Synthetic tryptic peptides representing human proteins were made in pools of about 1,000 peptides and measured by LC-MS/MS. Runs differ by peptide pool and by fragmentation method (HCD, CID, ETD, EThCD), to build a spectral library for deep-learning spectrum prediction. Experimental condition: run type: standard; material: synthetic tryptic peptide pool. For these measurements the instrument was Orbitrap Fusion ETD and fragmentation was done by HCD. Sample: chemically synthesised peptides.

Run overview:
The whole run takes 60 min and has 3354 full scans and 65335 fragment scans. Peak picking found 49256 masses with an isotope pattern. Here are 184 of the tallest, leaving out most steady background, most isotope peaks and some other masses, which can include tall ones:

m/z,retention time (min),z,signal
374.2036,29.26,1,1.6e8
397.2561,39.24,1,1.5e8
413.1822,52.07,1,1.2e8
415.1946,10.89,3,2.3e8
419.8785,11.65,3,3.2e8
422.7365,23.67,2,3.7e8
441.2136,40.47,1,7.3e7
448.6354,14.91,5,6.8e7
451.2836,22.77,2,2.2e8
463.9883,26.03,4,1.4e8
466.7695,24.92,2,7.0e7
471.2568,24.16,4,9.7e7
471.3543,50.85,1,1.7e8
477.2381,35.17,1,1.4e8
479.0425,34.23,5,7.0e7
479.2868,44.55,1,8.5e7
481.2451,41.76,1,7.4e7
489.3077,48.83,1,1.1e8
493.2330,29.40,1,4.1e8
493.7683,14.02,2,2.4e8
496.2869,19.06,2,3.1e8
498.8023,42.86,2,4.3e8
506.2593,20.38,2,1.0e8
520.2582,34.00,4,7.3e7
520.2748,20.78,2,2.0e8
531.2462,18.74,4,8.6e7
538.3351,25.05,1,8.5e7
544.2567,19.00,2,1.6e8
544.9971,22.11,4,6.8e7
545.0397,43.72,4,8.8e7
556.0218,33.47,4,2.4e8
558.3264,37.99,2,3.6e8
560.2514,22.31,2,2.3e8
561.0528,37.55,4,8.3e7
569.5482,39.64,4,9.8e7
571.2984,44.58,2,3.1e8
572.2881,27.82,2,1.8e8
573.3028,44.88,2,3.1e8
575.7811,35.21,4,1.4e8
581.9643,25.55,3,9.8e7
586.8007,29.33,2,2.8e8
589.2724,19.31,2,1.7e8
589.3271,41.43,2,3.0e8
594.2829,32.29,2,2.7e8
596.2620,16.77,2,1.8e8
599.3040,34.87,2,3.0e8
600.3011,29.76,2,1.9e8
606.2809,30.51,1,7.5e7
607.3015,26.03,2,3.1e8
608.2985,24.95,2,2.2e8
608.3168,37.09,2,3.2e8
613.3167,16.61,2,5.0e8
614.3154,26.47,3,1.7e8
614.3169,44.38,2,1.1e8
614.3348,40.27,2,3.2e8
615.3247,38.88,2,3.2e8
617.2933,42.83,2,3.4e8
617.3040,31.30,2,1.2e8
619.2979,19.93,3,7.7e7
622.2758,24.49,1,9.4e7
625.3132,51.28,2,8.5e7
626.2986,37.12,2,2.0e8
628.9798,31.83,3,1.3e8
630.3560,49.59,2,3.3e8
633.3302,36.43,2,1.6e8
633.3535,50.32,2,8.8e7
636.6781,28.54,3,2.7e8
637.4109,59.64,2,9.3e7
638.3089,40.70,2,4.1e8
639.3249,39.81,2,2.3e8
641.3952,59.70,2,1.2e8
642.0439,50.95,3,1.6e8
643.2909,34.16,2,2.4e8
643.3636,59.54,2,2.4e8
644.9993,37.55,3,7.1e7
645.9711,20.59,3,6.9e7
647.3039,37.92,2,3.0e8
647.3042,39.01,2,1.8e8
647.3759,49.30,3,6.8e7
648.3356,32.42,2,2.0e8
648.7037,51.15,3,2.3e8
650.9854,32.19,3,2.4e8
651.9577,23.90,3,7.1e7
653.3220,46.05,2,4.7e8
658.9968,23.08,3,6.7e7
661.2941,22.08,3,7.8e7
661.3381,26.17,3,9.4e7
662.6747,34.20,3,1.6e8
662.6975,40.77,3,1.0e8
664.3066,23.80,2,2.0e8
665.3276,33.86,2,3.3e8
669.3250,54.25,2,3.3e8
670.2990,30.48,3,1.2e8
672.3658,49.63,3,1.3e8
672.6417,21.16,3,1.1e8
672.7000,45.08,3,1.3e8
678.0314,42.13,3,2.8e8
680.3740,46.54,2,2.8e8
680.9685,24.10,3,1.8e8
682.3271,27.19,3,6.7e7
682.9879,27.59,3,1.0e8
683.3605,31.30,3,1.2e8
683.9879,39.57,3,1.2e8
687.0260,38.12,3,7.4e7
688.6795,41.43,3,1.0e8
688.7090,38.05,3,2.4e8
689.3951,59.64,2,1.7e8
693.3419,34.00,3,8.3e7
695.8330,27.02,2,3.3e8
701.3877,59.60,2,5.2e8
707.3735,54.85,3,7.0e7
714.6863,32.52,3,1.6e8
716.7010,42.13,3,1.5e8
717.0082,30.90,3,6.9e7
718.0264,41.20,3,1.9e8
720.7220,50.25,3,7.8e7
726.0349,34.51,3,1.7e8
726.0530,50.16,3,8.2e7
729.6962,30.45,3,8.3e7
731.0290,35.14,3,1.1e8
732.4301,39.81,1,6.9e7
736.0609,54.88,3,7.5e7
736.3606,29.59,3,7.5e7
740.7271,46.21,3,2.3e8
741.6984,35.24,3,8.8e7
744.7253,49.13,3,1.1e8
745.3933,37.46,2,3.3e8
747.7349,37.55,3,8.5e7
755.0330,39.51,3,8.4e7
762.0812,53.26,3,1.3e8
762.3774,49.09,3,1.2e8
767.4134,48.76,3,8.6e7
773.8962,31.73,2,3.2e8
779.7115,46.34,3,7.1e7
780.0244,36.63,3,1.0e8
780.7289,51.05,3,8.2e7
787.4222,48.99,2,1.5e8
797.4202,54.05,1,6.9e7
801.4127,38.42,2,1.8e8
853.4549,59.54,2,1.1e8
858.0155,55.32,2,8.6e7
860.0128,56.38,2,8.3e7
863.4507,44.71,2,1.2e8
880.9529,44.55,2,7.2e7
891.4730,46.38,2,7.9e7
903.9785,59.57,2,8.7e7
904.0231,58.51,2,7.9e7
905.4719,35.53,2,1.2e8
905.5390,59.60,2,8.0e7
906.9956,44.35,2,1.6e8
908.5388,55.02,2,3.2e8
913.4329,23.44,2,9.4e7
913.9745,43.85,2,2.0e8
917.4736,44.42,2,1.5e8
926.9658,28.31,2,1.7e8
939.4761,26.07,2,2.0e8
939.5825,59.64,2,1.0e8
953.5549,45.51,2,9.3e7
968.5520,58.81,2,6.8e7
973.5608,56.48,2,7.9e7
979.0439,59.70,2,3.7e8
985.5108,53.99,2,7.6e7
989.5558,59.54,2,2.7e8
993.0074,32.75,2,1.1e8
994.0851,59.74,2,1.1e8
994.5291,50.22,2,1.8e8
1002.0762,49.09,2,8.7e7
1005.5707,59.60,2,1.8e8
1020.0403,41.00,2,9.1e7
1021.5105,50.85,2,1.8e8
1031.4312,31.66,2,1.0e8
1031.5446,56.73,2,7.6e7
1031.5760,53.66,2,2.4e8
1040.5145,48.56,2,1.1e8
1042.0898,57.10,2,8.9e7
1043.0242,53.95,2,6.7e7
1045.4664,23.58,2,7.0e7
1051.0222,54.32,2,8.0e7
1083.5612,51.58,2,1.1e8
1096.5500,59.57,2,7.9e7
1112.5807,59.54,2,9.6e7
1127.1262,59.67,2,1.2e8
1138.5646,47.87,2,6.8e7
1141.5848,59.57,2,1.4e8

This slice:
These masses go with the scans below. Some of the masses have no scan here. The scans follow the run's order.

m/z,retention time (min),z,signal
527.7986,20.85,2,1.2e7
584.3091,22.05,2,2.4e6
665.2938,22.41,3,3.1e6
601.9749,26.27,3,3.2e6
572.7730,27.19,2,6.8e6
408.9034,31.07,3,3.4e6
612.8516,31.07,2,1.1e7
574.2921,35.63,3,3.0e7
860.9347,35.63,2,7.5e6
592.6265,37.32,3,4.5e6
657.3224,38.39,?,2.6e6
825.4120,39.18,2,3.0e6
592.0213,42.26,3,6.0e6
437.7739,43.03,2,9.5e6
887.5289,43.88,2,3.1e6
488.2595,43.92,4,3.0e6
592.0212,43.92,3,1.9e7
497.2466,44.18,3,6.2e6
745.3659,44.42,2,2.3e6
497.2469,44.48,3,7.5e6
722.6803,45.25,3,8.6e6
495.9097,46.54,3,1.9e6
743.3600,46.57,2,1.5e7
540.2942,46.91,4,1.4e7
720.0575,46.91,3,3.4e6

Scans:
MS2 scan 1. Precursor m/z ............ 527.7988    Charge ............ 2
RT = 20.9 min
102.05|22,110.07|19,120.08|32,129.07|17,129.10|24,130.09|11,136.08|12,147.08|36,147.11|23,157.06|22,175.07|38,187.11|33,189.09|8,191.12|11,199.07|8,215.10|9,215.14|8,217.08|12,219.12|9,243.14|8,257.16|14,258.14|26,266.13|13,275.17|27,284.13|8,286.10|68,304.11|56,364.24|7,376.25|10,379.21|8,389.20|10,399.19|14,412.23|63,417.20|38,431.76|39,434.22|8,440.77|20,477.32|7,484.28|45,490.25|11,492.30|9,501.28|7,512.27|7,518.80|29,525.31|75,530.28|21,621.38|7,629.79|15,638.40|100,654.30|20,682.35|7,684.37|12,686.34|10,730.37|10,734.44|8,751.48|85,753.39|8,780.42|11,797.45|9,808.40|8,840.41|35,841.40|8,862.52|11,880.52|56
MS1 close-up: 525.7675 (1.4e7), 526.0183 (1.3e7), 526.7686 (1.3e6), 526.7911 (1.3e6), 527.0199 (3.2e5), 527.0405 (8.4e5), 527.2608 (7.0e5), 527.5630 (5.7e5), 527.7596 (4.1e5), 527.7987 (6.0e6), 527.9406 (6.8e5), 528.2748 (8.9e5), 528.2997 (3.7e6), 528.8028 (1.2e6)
Assigned peaks: 147.11 y1, 275.17 y2, 412.23 y3, 525.31 y4, 638.40 y5, 751.48 y6, 376.25 y6++, 880.52 y7, 440.77 y7++, 484.28 y8++, 175.07 b2, 304.11 b3, 417.20 b4, 530.28 b5, 780.42 b7, 129.10 y1-H2O, 130.09 y1-NH3, 257.16 y2-H2O, 258.14 y2-NH3, 621.38 y5-NH3, 862.52 y7-H2O, 431.76 y7-H2O++, 157.06 b2-H2O, 286.10 b3-H2O, 399.19 b4-H2O, 512.27 b5-H2O, 147.08 a2, 389.20 a4, 518.80 p-H2O++, 189.09 int(SE-CO), 199.07 int(SE-H2O), 215.14 int(EL-CO), 217.08 int(SE), 243.14 int(EL), 266.13 int(HQ), 364.24 int(LLH), 379.21 int(LHQ), 477.32 int(LLLH), 492.30 int(LLHQ), 102.05 immonium E, 110.07 immonium H
Best candidate: SSELLLHQK, 99%

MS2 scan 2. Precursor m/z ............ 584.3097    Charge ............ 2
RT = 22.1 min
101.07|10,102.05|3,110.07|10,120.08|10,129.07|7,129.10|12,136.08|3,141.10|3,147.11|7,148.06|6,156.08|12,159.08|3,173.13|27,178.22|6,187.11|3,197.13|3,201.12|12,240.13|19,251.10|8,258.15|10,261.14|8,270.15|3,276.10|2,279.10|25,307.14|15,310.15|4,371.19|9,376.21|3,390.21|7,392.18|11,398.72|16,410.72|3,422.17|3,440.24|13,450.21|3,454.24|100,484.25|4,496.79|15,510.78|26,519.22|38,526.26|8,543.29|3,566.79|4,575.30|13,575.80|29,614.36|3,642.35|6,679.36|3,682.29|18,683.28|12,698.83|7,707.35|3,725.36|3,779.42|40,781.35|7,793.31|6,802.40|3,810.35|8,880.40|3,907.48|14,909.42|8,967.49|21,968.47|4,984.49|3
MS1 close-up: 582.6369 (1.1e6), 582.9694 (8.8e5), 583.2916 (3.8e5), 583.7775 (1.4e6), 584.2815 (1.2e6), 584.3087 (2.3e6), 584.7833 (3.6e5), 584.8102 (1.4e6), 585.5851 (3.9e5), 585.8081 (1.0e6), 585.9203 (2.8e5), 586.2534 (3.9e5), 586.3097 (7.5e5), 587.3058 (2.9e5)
Assigned peaks: 148.06 y1, 261.14 y2, 526.26 y4, 967.49 y8, 484.25 y8++, 201.12 b2, 258.15 b3, 543.29 b5, 642.35 b6, 779.42 b7, 390.21 b7++, 907.48 b8, 454.24 b8++, 510.78 b9++, 371.19 y3-H2O, 240.13 b3-H2O, 173.13 a2, 614.36 a6, 575.30 p-H2O++, 575.80 p-NH3++, 101.07 immonium Q, 102.05 immonium E, 110.07 immonium H
Best candidate: SLGERVHQLE, 99%

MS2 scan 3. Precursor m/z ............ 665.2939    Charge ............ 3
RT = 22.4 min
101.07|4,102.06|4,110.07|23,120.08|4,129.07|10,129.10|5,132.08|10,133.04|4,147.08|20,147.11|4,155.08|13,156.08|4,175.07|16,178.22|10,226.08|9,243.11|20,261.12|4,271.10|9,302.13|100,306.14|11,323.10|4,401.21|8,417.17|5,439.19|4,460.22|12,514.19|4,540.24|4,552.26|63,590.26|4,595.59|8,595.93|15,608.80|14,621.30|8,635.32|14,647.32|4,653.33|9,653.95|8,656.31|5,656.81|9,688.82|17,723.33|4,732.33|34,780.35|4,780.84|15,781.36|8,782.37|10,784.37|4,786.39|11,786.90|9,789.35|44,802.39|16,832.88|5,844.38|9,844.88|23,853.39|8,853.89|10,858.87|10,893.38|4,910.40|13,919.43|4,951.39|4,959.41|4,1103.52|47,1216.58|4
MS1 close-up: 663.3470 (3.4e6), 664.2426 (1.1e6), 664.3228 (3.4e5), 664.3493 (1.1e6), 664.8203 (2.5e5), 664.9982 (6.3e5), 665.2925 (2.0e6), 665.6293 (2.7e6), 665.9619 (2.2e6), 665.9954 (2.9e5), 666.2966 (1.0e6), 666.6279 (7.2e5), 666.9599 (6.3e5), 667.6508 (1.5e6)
Assigned peaks: 302.13 y3, 439.19 y4, 540.24 y5, 653.33 y6, 782.37 y7, 919.43 y8, 460.22 y8++, 1103.52 y10, 552.26 y10++, 1216.58 y11, 608.80 y11++, 688.82 y12++, 732.33 y13++, 789.35 y14++, 853.39 y15++, 910.40 y16++, 175.07 b2, 417.17 b4, 635.32 y6-H2O, 723.33 y13-H2O++, 780.35 y14-H2O++, 780.84 y14-NH3++, 844.38 y15-H2O++, 844.88 y15-NH3++, 271.10 b3-H2O, 514.19 b5-NH3, 147.08 a2, 261.12 a3, 155.08 int(PG), 243.11 int(NQ), 101.07 immonium Q, 102.06 immonium E, 110.07 immonium H, 133.04 immonium C(cam), 853.89 y15++ isotope
Best candidate: SSNQNSC(cam)LPSHELTHPGE, 99%

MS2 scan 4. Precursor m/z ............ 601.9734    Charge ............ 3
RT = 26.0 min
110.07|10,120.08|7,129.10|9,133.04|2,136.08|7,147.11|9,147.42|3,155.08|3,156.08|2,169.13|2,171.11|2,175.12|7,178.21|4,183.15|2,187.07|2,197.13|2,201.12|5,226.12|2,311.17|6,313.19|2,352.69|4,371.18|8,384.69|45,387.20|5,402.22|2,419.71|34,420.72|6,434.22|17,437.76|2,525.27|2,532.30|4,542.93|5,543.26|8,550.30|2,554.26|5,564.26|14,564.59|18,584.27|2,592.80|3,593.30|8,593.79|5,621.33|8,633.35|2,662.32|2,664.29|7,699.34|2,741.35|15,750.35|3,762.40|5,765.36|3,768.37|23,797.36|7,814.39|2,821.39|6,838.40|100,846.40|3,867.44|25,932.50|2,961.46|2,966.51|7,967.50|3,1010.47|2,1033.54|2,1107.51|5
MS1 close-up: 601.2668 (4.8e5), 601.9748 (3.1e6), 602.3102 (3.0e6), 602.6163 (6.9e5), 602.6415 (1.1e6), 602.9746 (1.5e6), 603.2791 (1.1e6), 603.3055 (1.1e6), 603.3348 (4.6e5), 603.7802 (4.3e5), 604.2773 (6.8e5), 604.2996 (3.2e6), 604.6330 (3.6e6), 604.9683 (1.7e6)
Assigned peaks: 175.12 y1, 387.20 y3, 741.35 y6, 371.18 y6++, 838.40 y7, 419.71 y7++, 550.30 b5, 621.33 b6, 311.17 b6++, 768.37 b7, 384.69 b7++, 867.44 b8, 434.22 b8++, 966.51 b9, 171.11 a2, 169.13 int(VP-CO), 197.13 int(VP), 226.12 int(PQ), 664.29 int(PPQEPD), 110.07 immonium H, 967.50 b9 isotope
Best candidate: PTHTLAM(ox)VVPPQEPDR, 99%

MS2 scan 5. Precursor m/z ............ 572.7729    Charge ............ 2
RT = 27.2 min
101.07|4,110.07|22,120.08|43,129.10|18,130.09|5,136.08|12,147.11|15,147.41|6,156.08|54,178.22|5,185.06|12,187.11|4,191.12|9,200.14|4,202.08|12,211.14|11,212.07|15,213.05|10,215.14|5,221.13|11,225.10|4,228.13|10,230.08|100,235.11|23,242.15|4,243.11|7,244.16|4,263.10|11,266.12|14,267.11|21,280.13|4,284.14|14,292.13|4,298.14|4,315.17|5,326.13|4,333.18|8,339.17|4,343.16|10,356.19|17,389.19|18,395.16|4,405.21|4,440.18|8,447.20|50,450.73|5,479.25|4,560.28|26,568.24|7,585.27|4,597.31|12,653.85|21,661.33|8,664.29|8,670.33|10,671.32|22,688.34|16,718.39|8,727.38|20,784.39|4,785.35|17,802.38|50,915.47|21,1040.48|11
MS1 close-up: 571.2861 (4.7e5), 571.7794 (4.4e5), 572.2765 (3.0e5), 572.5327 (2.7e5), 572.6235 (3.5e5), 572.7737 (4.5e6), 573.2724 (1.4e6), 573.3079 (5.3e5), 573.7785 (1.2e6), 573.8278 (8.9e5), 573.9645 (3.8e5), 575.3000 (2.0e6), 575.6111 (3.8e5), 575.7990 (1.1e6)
Assigned peaks: 156.08 y1, 284.14 y2, 447.20 y3, 560.28 y4, 688.34 y5, 802.38 y6, 915.47 y7, 230.08 b2, 343.16 b3, 585.27 b5, 266.12 y2-H2O, 267.11 y2-NH3, 671.32 y5-NH3, 785.35 y6-NH3, 212.07 b2-H2O, 213.05 b2-NH3, 326.13 b3-NH3, 440.18 b4-NH3, 568.24 b5-NH3, 202.08 a2, 315.17 a3, 200.14 int(NL-CO), 228.13 int(NL), 242.15 int(QL), 243.11 int(NQ), 292.13 int(YQ), 356.19 int(LNQ), 405.21 int(QLY), 101.07 immonium Q, 110.07 immonium H, 136.08 immonium Y
Best candidate: DNLNQLYQH, 99%

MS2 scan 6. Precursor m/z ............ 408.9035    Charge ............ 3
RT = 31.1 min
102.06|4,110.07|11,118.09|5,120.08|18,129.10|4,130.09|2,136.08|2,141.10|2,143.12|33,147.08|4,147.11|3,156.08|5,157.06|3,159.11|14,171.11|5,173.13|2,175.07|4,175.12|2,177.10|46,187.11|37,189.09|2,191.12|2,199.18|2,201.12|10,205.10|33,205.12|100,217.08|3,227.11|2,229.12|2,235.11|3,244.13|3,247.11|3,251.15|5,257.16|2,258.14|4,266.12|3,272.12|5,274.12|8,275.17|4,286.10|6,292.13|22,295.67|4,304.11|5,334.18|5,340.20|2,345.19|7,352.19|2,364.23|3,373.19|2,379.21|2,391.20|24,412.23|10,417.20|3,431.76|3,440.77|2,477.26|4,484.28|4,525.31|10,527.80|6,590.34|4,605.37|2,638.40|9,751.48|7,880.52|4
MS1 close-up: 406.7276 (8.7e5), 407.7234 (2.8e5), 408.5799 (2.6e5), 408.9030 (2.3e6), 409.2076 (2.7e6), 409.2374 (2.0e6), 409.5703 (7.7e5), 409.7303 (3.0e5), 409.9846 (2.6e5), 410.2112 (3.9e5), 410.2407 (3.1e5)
Compared with scan 1, the neutral mass is about 170.11 Da heavier. Recurring here: scan 1's y2, y3, y4, y5, y6, y7, y7++ and y8++.
Assigned peaks: 147.11 y1, 275.17 y2, 412.23 y3, 525.31 y4, 638.40 y5, 751.48 y6, 880.52 y7, 440.77 y7++, 484.28 y8++, 527.80 y9++, 171.11 b2, 258.14 b3, 129.10 y1-H2O, 130.09 y1-NH3, 257.16 y2-H2O, 431.76 y7-H2O++, 143.12 a2, 286.10 int(SSE-H2O), 304.11 int(SSE), 364.23 int(LLH), 379.21 int(LHQ), 417.20 int(LSSE), 102.06 immonium E, 110.07 immonium H
Best candidate: GLSSELLLHQK, 99%

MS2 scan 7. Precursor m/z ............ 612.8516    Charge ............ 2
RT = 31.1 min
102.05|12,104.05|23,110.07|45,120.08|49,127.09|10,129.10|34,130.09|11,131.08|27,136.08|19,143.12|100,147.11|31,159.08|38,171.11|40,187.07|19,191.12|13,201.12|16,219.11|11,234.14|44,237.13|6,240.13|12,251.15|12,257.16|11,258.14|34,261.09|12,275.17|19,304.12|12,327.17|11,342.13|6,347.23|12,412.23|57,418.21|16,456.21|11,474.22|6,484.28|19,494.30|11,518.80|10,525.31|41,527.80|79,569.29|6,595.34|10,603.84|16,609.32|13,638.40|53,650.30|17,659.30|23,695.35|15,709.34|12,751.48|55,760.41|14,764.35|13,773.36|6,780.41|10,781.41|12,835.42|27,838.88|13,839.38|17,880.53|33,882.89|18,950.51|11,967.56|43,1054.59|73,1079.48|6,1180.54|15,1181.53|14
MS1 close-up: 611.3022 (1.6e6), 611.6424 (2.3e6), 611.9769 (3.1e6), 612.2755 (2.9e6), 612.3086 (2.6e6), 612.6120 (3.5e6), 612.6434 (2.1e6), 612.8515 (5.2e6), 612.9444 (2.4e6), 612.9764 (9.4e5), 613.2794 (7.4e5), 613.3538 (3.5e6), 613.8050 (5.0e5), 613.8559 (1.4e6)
The same neutral mass as scan 6, at another charge and at about the same time. The peaks in common include scan 6's y2, y3, y4, y5, y6, y7, y8++ and y9++.
Assigned peaks: 147.11 y1, 275.17 y2, 412.23 y3, 525.31 y4, 638.40 y5, 751.48 y6, 880.53 y7, 967.56 y8, 484.28 y8++, 1054.59 y9, 527.80 y9++, 171.11 b2, 258.14 b3, 474.22 b5, 129.10 y1-H2O, 130.09 y1-NH3, 257.16 y2-H2O, 518.80 y9-H2O++, 240.13 b3-H2O, 327.17 b4-H2O, 456.21 b5-H2O, 569.29 b6-H2O, 143.12 a2, 603.84 p-H2O++, 201.12 int(LS), 251.15 int(LH), 304.12 int(SSE), 102.05 immonium E, 110.07 immonium H
Best candidate: GLSSELLLHQK, 99%

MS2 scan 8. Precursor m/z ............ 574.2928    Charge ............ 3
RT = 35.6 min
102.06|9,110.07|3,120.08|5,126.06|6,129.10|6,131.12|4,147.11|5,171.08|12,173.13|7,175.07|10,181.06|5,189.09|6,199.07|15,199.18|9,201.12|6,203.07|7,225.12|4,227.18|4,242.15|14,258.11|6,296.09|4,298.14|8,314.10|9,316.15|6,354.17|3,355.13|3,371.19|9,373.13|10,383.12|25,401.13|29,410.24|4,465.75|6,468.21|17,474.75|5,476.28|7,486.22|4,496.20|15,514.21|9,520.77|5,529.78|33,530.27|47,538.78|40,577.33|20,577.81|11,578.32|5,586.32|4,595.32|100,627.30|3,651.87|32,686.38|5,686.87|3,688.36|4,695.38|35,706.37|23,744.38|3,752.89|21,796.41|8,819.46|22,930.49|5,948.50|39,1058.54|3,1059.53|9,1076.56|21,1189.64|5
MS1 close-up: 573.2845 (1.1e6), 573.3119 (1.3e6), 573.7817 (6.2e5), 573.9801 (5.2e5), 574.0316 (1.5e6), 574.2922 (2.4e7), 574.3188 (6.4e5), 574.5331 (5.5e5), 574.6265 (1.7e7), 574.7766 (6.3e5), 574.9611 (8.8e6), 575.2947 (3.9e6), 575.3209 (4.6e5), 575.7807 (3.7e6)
Assigned peaks: 147.11 y1, 476.28 y4, 577.33 y5, 706.37 y6, 819.46 y7, 410.24 y7++, 948.50 y8, 474.75 y8++, 1076.56 y9, 538.78 y9++, 1189.64 y10, 595.32 y10++, 651.87 y11++, 695.38 y12++, 752.89 y13++, 796.41 y14++, 129.10 y1-H2O, 688.36 y6-H2O, 930.49 y8-H2O, 465.75 y8-H2O++, 1058.54 y9-H2O, 1059.53 y9-NH3, 529.78 y9-H2O++, 530.27 y9-NH3++, 586.32 y10-H2O++, 686.87 y12-NH3++, 744.38 y13-NH3++, 199.07 b2-H2O, 314.10 b3-H2O, 401.13 b4-H2O, 514.21 b5-H2O, 627.30 b6-H2O, 102.06 a1, 189.09 a2, 173.13 int(SL-CO), 175.07 int(SD-CO), 199.18 int(LI-CO), 201.12 int(SL), 203.07 int(SD), 227.18 int(LI), 242.15 int(IQ), 258.11 int(QE), 298.14 int(DSL-H2O), 316.15 int(DSL), 371.19 int(IQE)
Best candidate: ESDSLIQELETSNKK, 99%

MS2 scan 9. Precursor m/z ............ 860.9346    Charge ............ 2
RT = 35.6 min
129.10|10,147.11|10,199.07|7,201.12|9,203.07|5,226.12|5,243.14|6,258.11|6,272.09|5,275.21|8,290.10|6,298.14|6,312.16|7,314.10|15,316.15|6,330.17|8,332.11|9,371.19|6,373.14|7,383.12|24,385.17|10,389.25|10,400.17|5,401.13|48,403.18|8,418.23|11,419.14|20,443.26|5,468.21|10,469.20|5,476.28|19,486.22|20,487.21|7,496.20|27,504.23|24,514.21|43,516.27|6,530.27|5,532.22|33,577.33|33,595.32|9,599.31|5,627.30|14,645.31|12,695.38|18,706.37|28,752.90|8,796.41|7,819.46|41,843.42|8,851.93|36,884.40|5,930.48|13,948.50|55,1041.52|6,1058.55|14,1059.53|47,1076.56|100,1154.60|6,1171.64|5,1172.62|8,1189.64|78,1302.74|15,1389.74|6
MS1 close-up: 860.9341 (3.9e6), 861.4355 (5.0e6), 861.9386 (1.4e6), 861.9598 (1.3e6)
Same neutral mass as scan 8, in a different charge state and at about the same time. Shared peaks include that scan's y7, y8, y9, y10, y10++, y12++, y13++ and y14++.
Assigned peaks: 147.11 y1, 275.21 y2, 389.25 y3, 476.28 y4, 577.33 y5, 706.37 y6, 819.46 y7, 948.50 y8, 1076.56 y9, 1189.64 y10, 595.32 y10++, 1302.74 y11, 695.38 y12++, 752.90 y13++, 796.41 y14++, 332.11 b3, 419.14 b4, 532.22 b5, 645.31 b6, 129.10 y1-H2O, 930.48 y8-H2O, 1058.55 y9-H2O, 1059.53 y9-NH3, 530.27 y9-NH3++, 1171.64 y10-H2O, 1172.62 y10-NH3, 199.07 b2-H2O, 314.10 b3-H2O, 401.13 b4-H2O, 514.21 b5-H2O, 627.30 b6-H2O, 884.40 b8-H2O, 504.23 a5, 851.93 p-H2O++, 201.12 int(SL), 203.07 int(SD), 243.14 int(EL), 258.11 int(QE), 272.09 int(SDS-H2O), 290.10 int(SDS), 298.14 int(DSL-H2O), 316.15 int(DSL), 371.19 int(IQE), 403.18 int(SDSL)
Best candidate: ESDSLIQELETSNKK, 99%

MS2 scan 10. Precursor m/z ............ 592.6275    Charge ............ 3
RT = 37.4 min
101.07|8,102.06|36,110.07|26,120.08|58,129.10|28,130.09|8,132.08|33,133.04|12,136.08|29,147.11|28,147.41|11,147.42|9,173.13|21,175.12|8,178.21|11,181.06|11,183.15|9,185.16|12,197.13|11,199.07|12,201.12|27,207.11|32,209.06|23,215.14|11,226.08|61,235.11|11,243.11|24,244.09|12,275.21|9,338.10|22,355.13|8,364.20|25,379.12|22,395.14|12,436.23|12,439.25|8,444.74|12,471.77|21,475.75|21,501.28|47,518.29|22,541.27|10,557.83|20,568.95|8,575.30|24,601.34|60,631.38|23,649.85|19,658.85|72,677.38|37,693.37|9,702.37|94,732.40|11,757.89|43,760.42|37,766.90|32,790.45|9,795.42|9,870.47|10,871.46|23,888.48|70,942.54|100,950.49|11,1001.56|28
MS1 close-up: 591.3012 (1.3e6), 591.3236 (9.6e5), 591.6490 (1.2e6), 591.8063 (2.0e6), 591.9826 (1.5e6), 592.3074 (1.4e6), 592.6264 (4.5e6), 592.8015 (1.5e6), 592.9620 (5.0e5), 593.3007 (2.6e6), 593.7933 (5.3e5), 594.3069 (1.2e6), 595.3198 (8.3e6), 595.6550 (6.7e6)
Assigned peaks: no ion series assigned
Best candidate: unidentified

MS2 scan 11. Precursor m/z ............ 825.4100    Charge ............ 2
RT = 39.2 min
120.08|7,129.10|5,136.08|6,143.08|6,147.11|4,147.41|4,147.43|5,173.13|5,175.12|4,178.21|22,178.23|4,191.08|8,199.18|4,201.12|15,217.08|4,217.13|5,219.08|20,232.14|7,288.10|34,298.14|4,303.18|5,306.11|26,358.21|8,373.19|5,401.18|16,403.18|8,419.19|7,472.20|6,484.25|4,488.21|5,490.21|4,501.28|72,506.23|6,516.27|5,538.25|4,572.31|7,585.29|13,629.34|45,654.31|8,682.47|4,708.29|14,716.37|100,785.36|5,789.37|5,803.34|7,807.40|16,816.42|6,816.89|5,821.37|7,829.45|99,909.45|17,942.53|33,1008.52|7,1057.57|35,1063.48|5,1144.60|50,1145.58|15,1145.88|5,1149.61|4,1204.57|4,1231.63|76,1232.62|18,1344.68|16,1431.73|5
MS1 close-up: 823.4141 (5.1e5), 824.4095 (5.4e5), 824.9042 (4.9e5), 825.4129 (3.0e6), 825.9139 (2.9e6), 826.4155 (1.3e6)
Assigned peaks: 175.12 y1, 232.14 y2, 303.18 y3, 501.28 y5, 572.31 y6, 629.34 y7, 716.37 y8, 829.45 y9, 942.53 y10, 1057.57 y11, 1144.60 y12, 1231.63 y13, 1344.68 y14, 1431.73 y15, 219.08 b2, 306.11 b3, 419.19 b4, 506.23 b5, 708.29 b7, 821.37 b8, 484.25 y5-NH3, 288.10 b3-H2O, 401.18 b4-H2O, 488.21 b5-H2O, 803.34 b8-H2O, 191.08 a2, 816.42 p-H2O++, 816.89 p-NH3++, 173.13 int(SL-CO), 201.12 int(SL), 403.18 int(LSSD), 1232.62 y13 isotope
Best candidate: SMSLSSDILSGAPTAGR, 99%

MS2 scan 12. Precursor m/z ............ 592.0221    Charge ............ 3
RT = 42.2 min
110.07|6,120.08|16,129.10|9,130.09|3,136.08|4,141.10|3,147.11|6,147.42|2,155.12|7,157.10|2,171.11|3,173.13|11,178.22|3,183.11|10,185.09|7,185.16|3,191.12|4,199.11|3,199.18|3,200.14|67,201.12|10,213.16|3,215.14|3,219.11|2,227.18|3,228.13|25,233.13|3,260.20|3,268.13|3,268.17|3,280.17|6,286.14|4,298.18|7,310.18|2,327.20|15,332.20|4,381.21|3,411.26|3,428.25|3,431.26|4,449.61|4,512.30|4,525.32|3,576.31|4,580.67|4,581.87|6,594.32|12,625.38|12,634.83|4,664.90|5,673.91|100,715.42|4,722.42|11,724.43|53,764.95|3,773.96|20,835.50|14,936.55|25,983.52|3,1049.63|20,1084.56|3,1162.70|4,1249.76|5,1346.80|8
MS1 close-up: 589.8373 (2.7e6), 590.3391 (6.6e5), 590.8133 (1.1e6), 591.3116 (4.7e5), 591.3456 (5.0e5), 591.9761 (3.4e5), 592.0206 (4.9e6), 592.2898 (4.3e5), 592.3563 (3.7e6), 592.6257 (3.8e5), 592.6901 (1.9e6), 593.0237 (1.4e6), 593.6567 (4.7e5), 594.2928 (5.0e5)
Assigned peaks: 147.11 y1, 260.20 y2, 431.26 y4, 594.32 y5, 722.42 y6, 835.50 y7, 936.55 y8, 1049.63 y9, 1162.70 y10, 581.87 y10++, 1249.76 y11, 625.38 y11++, 1346.80 y12, 673.91 y12++, 525.32 y14+++, 201.12 b2, 428.25 b4, 129.10 y1-H2O, 130.09 y1-NH3, 664.90 y12-H2O++, 183.11 b2-H2O, 173.13 a2, 157.10 int(PS-CO), 185.09 int(PS), 199.18 int(II-CO), 200.14 int(IN-CO), 215.14 int(TI), 227.18 int(II), 228.13 int(IN), 280.17 int(PSI-H2O), 298.18 int(PSI), 411.26 int(PSII), 512.30 int(PSIIT), 136.08 immonium Y
Best candidate: VTINPSIITLKYGNLK, 99%

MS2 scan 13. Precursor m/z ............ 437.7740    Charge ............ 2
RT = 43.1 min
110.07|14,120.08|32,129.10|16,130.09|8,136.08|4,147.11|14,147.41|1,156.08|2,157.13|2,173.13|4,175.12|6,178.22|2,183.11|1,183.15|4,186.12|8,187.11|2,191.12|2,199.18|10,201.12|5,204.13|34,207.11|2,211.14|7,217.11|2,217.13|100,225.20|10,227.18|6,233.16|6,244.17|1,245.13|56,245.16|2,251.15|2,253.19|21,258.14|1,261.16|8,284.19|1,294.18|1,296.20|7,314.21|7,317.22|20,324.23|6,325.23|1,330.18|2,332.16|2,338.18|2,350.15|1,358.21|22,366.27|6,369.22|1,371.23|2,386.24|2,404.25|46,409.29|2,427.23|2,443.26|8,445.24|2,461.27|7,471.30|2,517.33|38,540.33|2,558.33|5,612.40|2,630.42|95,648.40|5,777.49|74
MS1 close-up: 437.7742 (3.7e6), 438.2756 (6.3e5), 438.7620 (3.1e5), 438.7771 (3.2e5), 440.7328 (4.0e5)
Assigned peaks: 147.11 y1, 204.13 y2, 317.22 y3, 404.25 y4, 517.33 y5, 630.42 y6, 777.49 y7, 245.13 b2, 358.21 b3, 471.30 b4, 558.33 b5, 129.10 y1-H2O, 130.09 y1-NH3, 186.12 y2-H2O, 187.11 y2-NH3, 386.24 y4-H2O, 612.40 y6-H2O, 217.13 a2, 173.13 int(IS-CO), 183.11 int(IS-H2O), 199.18 int(LI-CO), 201.12 int(IS), 227.18 int(LI), 233.16 int(FL-CO), 258.14 int(SLG), 261.16 int(FL), 296.20 int(LIS-H2O), 314.21 int(LIS), 371.23 int(ISLG), 461.27 int(FLIS), 120.08 immonium F
Best candidate: PFLISLGK, 99%

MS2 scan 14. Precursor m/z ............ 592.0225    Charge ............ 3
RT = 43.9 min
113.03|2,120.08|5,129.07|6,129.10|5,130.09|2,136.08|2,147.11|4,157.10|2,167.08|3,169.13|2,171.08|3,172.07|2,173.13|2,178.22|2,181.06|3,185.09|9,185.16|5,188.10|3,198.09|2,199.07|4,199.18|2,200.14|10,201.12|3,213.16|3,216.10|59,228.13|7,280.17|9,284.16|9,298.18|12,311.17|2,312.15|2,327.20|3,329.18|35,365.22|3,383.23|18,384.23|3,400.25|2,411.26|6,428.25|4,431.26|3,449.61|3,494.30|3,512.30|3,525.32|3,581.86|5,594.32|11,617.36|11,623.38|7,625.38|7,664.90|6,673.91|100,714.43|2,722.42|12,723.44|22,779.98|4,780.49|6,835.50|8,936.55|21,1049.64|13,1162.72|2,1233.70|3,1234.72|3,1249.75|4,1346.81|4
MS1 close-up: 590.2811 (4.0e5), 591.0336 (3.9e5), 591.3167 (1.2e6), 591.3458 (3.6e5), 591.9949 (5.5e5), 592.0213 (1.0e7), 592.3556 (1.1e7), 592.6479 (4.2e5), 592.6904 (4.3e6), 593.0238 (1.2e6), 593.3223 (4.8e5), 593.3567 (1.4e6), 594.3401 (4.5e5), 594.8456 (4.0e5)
The same precursor as scan 12, but 2 min later. Recurring here: scan 12's y9, y10, y10++, y11, y11++, y12, y12++ and y14+++.
Assigned peaks: 147.11 y1, 431.26 y4, 594.32 y5, 722.42 y6, 835.50 y7, 936.55 y8, 1049.64 y9, 1162.72 y10, 581.86 y10++, 1249.75 y11, 625.38 y11++, 1346.81 y12, 673.91 y12++, 525.32 y14+++, 201.12 b2, 428.25 b4, 129.10 y1-H2O, 130.09 y1-NH3, 664.90 y12-H2O++, 173.13 a2, 400.25 a4, 157.10 int(PS-CO), 167.08 int(PS-H2O), 172.07 int(GN), 185.09 int(PS), 200.14 int(IN-CO), 228.13 int(IN), 280.17 int(PSI-H2O), 298.18 int(PSI), 311.17 int(TIN-H2O), 329.18 int(TIN), 411.26 int(PSII), 512.30 int(PSIIT), 136.08 immonium Y
Best candidate: VTINPSIITLKYGNLK, 99%

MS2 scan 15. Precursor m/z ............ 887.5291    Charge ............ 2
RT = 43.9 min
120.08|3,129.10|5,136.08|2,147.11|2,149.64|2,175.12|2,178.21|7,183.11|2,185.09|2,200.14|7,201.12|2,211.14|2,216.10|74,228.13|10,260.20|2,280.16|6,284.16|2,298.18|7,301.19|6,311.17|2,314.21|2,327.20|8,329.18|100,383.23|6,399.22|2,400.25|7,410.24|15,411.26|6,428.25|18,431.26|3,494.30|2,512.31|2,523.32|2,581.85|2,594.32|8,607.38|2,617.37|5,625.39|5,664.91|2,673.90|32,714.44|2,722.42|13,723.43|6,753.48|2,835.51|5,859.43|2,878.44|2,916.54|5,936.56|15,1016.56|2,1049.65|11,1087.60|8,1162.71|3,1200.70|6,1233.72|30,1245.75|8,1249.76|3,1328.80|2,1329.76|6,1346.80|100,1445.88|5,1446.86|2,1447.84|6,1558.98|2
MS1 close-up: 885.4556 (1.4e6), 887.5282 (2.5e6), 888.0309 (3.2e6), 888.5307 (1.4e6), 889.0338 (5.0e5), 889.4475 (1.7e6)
The same neutral mass as scan 12, in a different charge state, but 2 min later. Recurring here: scan 12's y7, y8, y9, y10, y11, y11++, y12 and y12++.
Assigned peaks: 147.11 y1, 260.20 y2, 431.26 y4, 594.32 y5, 722.42 y6, 835.51 y7, 936.56 y8, 1049.65 y9, 1162.71 y10, 1249.76 y11, 625.39 y11++, 1346.80 y12, 673.90 y12++, 201.12 b2, 314.21 b3, 428.25 b4, 129.10 y1-H2O, 1328.80 y12-H2O, 1329.76 y12-NH3, 664.91 y12-H2O++, 183.11 b2-H2O, 410.24 b4-H2O, 400.25 a4, 185.09 int(PS), 200.14 int(IN-CO), 228.13 int(IN), 280.16 int(PSI-H2O), 298.18 int(PSI), 311.17 int(TIN-H2O), 329.18 int(TIN), 411.26 int(PSII), 512.31 int(PSIIT), 136.08 immonium Y, 723.43 y6 isotope
Best candidate: VTINPSIITLKYGNLK, 99%

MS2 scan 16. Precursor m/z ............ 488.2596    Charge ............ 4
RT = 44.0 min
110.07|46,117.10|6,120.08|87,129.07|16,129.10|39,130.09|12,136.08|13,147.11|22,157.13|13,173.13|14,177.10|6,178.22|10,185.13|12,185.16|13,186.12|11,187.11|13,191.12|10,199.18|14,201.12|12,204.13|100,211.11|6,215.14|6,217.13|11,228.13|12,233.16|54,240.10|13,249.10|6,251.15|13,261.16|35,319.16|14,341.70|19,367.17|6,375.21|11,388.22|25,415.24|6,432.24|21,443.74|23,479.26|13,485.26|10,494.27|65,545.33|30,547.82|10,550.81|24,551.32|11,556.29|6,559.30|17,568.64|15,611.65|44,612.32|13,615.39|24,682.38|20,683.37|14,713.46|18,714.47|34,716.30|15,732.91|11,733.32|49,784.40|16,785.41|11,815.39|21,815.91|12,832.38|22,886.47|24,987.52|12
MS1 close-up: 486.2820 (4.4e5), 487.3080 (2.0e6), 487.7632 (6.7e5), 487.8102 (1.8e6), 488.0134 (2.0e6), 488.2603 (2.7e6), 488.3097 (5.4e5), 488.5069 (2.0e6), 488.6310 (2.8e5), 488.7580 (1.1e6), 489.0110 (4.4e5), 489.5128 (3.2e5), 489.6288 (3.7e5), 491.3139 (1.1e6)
Assigned peaks: 147.11 y1, 204.13 y2, 319.16 y3, 432.24 y4, 545.33 y5, 682.38 y6, 341.70 y6++, 228.13 y6+++, 415.24 y7++, 886.47 y8, 443.74 y8++, 987.52 y9, 494.27 y9++, 550.81 y10++, 129.10 y1-H2O, 130.09 y1-NH3, 186.12 y2-H2O, 187.11 y2-NH3, 485.26 y9-H2O++, 240.10 b2-H2O, 733.32 b6-H2O, 367.17 b6-H2O++, 832.38 b7-H2O, 215.14 int(LT), 251.15 int(HL), 479.26 int(HLLD), 110.07 immonium H, 120.08 immonium F
Best candidate: EQQHLDVLTGFHLLDGK, 99%

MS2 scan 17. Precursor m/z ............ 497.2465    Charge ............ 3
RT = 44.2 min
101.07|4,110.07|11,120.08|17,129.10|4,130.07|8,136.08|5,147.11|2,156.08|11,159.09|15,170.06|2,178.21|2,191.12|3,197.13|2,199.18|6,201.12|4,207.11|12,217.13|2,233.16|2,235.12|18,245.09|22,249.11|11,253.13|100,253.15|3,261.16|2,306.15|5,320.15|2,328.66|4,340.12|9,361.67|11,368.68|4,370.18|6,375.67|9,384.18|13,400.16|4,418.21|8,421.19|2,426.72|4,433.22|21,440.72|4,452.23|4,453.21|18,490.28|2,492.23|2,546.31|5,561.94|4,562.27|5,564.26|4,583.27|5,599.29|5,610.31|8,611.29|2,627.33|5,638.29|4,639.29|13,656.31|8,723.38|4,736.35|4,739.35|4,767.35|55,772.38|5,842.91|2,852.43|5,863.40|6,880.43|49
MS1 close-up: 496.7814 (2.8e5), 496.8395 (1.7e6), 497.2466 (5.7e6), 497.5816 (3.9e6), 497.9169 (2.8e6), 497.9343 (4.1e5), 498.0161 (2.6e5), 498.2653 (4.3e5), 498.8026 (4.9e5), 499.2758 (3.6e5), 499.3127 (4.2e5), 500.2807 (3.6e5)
Assigned peaks: 156.08 y1, 253.13 y2, 400.16 y3, 249.11 y4++, 610.31 y5, 723.38 y6, 340.12 b3, 453.21 b4, 639.29 b5, 320.15 b5++, 767.35 b6, 384.18 b6++, 880.43 b7, 440.72 b7++, 235.12 y2-H2O, 433.22 y4-CH4SO, 546.31 y5-CH4SO, 375.67 b6-NH3++, 863.40 b7-NH3, 611.29 a5, 739.35 a6, 852.43 a7, 245.09 int(PM(ox)), 101.07 immonium Q, 110.07 immonium H, 159.09 immonium W
Best candidate: DSHLWQLLPM(ox)PH, 99%

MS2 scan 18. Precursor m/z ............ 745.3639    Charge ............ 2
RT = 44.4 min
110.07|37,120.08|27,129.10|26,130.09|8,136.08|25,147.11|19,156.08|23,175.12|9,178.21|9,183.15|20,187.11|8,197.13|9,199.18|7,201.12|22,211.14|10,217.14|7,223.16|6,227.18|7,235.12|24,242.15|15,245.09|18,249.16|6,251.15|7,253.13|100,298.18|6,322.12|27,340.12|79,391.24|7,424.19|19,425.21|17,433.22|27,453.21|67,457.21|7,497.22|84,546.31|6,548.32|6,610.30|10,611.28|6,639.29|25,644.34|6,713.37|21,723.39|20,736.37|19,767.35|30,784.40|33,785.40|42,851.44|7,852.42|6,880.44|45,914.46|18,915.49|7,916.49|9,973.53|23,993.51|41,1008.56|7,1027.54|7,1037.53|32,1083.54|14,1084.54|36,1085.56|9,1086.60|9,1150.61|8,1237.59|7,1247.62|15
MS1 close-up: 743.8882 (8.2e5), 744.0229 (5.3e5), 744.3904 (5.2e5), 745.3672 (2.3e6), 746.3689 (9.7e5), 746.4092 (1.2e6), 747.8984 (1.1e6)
The same neutral mass as scan 17, at another charge and at about the same time. The peaks in common include scan 17's b4, b5, b6, b7, y1, y2, y5 and y6.
Assigned peaks: 156.08 y1, 253.13 y2, 497.22 y4, 610.30 y5, 723.39 y6, 851.44 y7, 1037.53 y8, 1150.61 y9, 644.34 y10++, 340.12 b3, 453.21 b4, 639.29 b5, 767.35 b6, 880.44 b7, 993.51 b8, 1237.59 b10, 235.12 y2-H2O, 433.22 y4-CH4SO, 546.31 y5-CH4SO, 973.53 y8-CH4SO, 1086.60 y9-CH4SO, 322.12 b3-H2O, 425.21 a4, 713.37 p-CH4SO++, 736.37 p-H2O++, 183.15 int(LP-CO), 199.18 int(LL-CO), 211.14 int(LP), 223.16 int(HL-CO), 227.18 int(LL), 242.15 int(QL), 245.09 int(PM(ox)), 251.15 int(HL), 110.07 immonium H
Best candidate: DSHLWQLLPM(ox)PH, 99%

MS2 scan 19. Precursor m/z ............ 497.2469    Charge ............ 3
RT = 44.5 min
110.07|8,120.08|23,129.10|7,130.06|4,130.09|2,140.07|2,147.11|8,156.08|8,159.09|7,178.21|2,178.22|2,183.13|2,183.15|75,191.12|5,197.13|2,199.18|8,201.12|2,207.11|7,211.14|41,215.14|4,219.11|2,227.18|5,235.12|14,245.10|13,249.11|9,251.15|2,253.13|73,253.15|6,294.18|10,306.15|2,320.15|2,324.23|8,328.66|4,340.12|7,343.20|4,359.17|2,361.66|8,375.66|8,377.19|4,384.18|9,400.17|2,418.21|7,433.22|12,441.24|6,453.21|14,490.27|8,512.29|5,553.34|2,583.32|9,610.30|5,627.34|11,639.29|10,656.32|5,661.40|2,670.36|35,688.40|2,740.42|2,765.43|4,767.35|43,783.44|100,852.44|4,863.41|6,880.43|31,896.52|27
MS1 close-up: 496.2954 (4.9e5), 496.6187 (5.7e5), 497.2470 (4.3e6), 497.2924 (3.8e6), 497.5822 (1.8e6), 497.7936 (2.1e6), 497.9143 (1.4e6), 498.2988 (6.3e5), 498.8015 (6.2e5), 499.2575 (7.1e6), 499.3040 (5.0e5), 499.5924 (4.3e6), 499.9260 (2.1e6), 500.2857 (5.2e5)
Same precursor as scan 17 and at about the same time. Shared peaks include scan 17's b6, b6++, b7, y1, y2, y3, y4++ and y5.
Assigned peaks: 156.08 y1, 253.13 y2, 400.17 y3, 249.11 y4++, 610.30 y5, 340.12 b3, 453.21 b4, 639.29 b5, 320.15 b5++, 767.35 b6, 384.18 b6++, 880.43 b7, 235.12 y2-H2O, 433.22 y4-CH4SO, 375.66 b6-NH3++, 863.41 b7-NH3, 852.44 a7, 324.23 int(LLP), 110.07 immonium H, 159.09 immonium W
Best candidate: DSHLWQLLPM(ox)PH, 99%

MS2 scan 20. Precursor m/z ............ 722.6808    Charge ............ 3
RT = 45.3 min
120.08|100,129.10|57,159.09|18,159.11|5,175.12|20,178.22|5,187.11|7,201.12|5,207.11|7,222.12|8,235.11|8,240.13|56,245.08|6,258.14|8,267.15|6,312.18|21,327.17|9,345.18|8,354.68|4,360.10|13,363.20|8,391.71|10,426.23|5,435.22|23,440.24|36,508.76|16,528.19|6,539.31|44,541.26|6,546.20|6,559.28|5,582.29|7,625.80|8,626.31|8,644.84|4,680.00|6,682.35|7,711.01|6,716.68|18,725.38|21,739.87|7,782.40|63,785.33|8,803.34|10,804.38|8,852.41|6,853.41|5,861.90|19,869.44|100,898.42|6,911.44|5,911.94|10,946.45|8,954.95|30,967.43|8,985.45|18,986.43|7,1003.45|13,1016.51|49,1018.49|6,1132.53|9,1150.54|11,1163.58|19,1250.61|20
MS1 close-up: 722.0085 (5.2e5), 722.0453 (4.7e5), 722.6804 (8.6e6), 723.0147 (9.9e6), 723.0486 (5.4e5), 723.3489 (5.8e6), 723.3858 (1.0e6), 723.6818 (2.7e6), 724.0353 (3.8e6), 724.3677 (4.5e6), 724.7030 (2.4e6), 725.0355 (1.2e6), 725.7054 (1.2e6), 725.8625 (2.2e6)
Assigned peaks: 175.12 y1, 312.18 y2, 440.24 y3, 539.31 y4, 725.38 y5, 363.20 y5++, 782.40 y6, 391.71 y6++, 869.44 y7, 435.22 y7++, 1016.51 y8, 508.76 y8++, 1163.58 y9, 582.29 y9++, 1250.61 y10, 625.80 y10++, 682.35 y11++, 739.87 y12++, 804.38 y13++, 861.90 y14++, 911.44 y15++, 954.95 y16++, 258.14 b2, 345.18 b3, 559.28 b5, 803.34 b7, 1003.45 b9, 1150.54 b10, 354.68 y5-NH3++, 852.41 y7-NH3, 240.13 b2-H2O, 327.17 b3-H2O, 426.23 b4-H2O, 541.26 b5-H2O, 785.33 b7-H2O, 898.42 b8-H2O, 985.45 b9-H2O, 986.43 b9-NH3, 1132.53 b10-H2O, 716.68 p-H2O+++, 159.11 int(SV-CO), 187.11 int(SV), 201.12 int(LS), 207.11 int(SF-CO), 235.11 int(SF), 245.08 int(DE), 360.10 int(DED), 120.08 immonium F, 159.09 immonium W, 626.31 y10++ isotope, 853.41 y7-NH3 isotope, 911.94 y15++ isotope
Best candidate: EKSVDEDLSFFSGWVQHR, 99%

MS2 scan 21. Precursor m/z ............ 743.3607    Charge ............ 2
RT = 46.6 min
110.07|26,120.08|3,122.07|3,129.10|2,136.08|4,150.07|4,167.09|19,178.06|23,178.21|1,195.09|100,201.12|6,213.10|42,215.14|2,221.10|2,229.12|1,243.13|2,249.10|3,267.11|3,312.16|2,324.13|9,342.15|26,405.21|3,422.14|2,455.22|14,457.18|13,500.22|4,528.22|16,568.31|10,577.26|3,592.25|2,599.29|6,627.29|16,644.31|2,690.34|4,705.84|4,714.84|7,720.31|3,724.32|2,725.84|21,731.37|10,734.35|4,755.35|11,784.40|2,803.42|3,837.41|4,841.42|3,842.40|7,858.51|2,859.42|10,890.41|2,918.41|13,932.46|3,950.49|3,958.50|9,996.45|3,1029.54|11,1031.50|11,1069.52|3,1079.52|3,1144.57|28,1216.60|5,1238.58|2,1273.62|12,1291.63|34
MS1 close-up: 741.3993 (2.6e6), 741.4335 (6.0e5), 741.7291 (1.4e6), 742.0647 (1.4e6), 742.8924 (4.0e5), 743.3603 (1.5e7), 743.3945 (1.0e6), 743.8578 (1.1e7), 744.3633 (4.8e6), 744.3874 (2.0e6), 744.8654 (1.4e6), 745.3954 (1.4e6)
Assigned peaks: 213.10 y2, 455.22 y4, 568.31 y5, 731.37 y6, 859.42 y7, 958.50 y8, 1029.54 y9, 1291.63 y11, 714.84 y12++, 195.09 b2, 342.15 b3, 457.18 b4, 528.22 b5, 627.29 b6, 755.35 b7, 918.41 b8, 1031.50 b9, 1144.57 b10, 1273.62 b11, 705.84 b12++, 324.13 y3-H2O, 841.42 y7-H2O, 842.40 y7-NH3, 167.09 a2, 500.22 a5, 599.29 a6, 890.41 a8, 734.35 p-H2O++, 215.14 int(LE-CO), 243.13 int(LE), 249.10 int(EH-H2O), 267.11 int(EH), 405.21 int(QYL), 110.07 immonium H, 120.08 immonium F, 136.08 immonium Y
Best candidate: GHFDAVQYLLEHG, 99%

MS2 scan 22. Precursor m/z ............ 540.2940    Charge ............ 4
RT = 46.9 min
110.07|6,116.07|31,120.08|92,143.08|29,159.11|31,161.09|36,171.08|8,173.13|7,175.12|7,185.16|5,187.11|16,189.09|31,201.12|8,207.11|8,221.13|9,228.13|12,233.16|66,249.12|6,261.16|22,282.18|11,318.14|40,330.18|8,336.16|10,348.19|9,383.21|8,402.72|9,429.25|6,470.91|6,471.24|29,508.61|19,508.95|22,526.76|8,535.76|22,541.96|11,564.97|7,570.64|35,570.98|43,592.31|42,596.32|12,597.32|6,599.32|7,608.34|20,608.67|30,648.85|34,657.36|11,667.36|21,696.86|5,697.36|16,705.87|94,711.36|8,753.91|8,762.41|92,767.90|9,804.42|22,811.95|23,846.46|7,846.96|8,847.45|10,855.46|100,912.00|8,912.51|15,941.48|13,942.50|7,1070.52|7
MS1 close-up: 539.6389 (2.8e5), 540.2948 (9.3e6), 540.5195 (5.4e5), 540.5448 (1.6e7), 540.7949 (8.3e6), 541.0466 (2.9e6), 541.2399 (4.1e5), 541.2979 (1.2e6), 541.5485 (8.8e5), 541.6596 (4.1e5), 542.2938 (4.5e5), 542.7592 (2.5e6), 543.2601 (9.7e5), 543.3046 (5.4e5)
Assigned peaks: 175.12 y1, 383.21 y3, 596.32 y5, 667.36 y6, 804.42 y7, 402.72 y7++, 941.48 y8, 471.24 y8++, 1070.52 y9, 535.76 y9++, 592.31 y10++, 648.85 y11++, 705.87 y12++, 470.91 y12+++, 762.41 y13++, 508.61 y13+++, 811.95 y14++, 855.46 y15++, 570.64 y15+++, 912.00 y16++, 608.34 y16+++, 657.36 y17+++, 189.09 b2, 336.16 b3, 526.76 y9-H2O++, 696.86 y12-H2O++, 697.36 y12-NH3++, 753.91 y13-NH3++, 846.46 y15-H2O++, 846.96 y15-NH3++, 171.08 b2-H2O, 318.14 b3-H2O, 161.09 a2, 159.11 int(SV-CO), 173.13 int(LS-CO), 187.11 int(SV), 201.12 int(LS), 221.13 int(TF-CO), 228.13 int(IN), 233.16 int(FL-CO), 249.12 int(TF), 261.16 int(FL), 330.18 int(FLS-H2O), 348.19 int(FLS), 110.07 immonium H, 120.08 immonium F, 508.95 y13+++ isotope, 570.98 y15+++ isotope, 608.67 y16+++ isotope, 847.45 y15-NH3++ isotope, 912.51 y16++ isotope, 942.50 y8 isotope
Best candidate: STFLSVINLLEHHANVHAR, 99%

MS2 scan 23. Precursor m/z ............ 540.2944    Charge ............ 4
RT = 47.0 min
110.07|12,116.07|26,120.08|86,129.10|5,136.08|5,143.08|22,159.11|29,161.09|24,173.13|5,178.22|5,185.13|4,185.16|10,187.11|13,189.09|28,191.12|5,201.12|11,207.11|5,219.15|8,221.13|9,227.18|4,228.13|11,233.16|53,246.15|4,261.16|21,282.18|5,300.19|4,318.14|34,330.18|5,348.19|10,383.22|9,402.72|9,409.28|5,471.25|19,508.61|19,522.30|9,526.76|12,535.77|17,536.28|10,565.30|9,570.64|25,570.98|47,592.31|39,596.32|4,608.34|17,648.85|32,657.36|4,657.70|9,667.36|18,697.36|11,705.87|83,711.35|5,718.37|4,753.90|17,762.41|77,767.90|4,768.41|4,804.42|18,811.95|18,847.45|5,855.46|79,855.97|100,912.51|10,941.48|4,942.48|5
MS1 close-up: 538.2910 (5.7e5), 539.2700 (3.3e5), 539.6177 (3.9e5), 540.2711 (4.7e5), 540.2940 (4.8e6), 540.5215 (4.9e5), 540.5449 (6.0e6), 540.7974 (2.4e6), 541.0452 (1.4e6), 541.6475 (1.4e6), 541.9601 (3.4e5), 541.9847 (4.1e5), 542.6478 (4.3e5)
Same precursor as scan 22 and at about the same time. Recurring here: scan 22's y12++, y13++, y13+++, y14++, y15++, y15+++, y16+++ and y17+++.
Assigned peaks: 246.15 y2, 383.22 y3, 596.32 y5, 667.36 y6, 804.42 y7, 402.72 y7++, 941.48 y8, 471.25 y8++, 535.77 y9++, 592.31 y10++, 648.85 y11++, 705.87 y12++, 762.41 y13++, 508.61 y13+++, 811.95 y14++, 855.46 y15++, 570.64 y15+++, 608.34 y16+++, 657.36 y17+++, 189.09 b2, 536.28 b5, 526.76 y9-H2O++, 697.36 y12-NH3++, 753.90 y13-NH3++, 318.14 b3-H2O, 161.09 a2, 159.11 int(SV-CO), 173.13 int(LS-CO), 187.11 int(SV), 201.12 int(LS), 227.18 int(LL), 228.13 int(IN), 233.16 int(FL-CO), 261.16 int(FL), 282.18 int(LSV-H2O), 300.19 int(LSV), 330.18 int(FLS-H2O), 348.19 int(FLS), 110.07 immonium H, 120.08 immonium F, 570.98 y15+++ isotope, 657.70 y17+++ isotope, 855.97 y15++ isotope, 942.48 y8 isotope
Best candidate: STFLSVINLLEHHANVHAR, 99%

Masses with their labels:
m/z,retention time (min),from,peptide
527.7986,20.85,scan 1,SSELLLHQK
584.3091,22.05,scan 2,SLGERVHQLE
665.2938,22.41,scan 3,SSNQNSC(cam)LPSHELTHPGE
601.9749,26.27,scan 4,PTHTLAM(ox)VVPPQEPDR
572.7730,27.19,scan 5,DNLNQLYQH
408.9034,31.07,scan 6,GLSSELLLHQK
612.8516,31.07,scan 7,GLSSELLLHQK
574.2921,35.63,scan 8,ESDSLIQELETSNKK
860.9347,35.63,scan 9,ESDSLIQELETSNKK
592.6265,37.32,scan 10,unlabelled
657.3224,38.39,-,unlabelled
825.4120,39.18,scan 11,SMSLSSDILSGAPTAGR
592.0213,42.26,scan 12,VTINPSIITLKYGNLK
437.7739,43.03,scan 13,PFLISLGK
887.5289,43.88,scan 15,VTINPSIITLKYGNLK
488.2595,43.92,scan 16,EQQHLDVLTGFHLLDGK
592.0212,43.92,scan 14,VTINPSIITLKYGNLK
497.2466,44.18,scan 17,DSHLWQLLPM(ox)PH
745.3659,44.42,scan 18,DSHLWQLLPM(ox)PH
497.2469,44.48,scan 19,DSHLWQLLPM(ox)PH
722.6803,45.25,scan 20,EKSVDEDLSFFSGWVQHR
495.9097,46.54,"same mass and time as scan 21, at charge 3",GHFDAVQYLLEHG
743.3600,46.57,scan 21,GHFDAVQYLLEHG
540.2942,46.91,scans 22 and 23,STFLSVINLLEHHANVHAR
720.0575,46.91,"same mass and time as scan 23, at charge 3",STFLSVINLLEHHANVHAR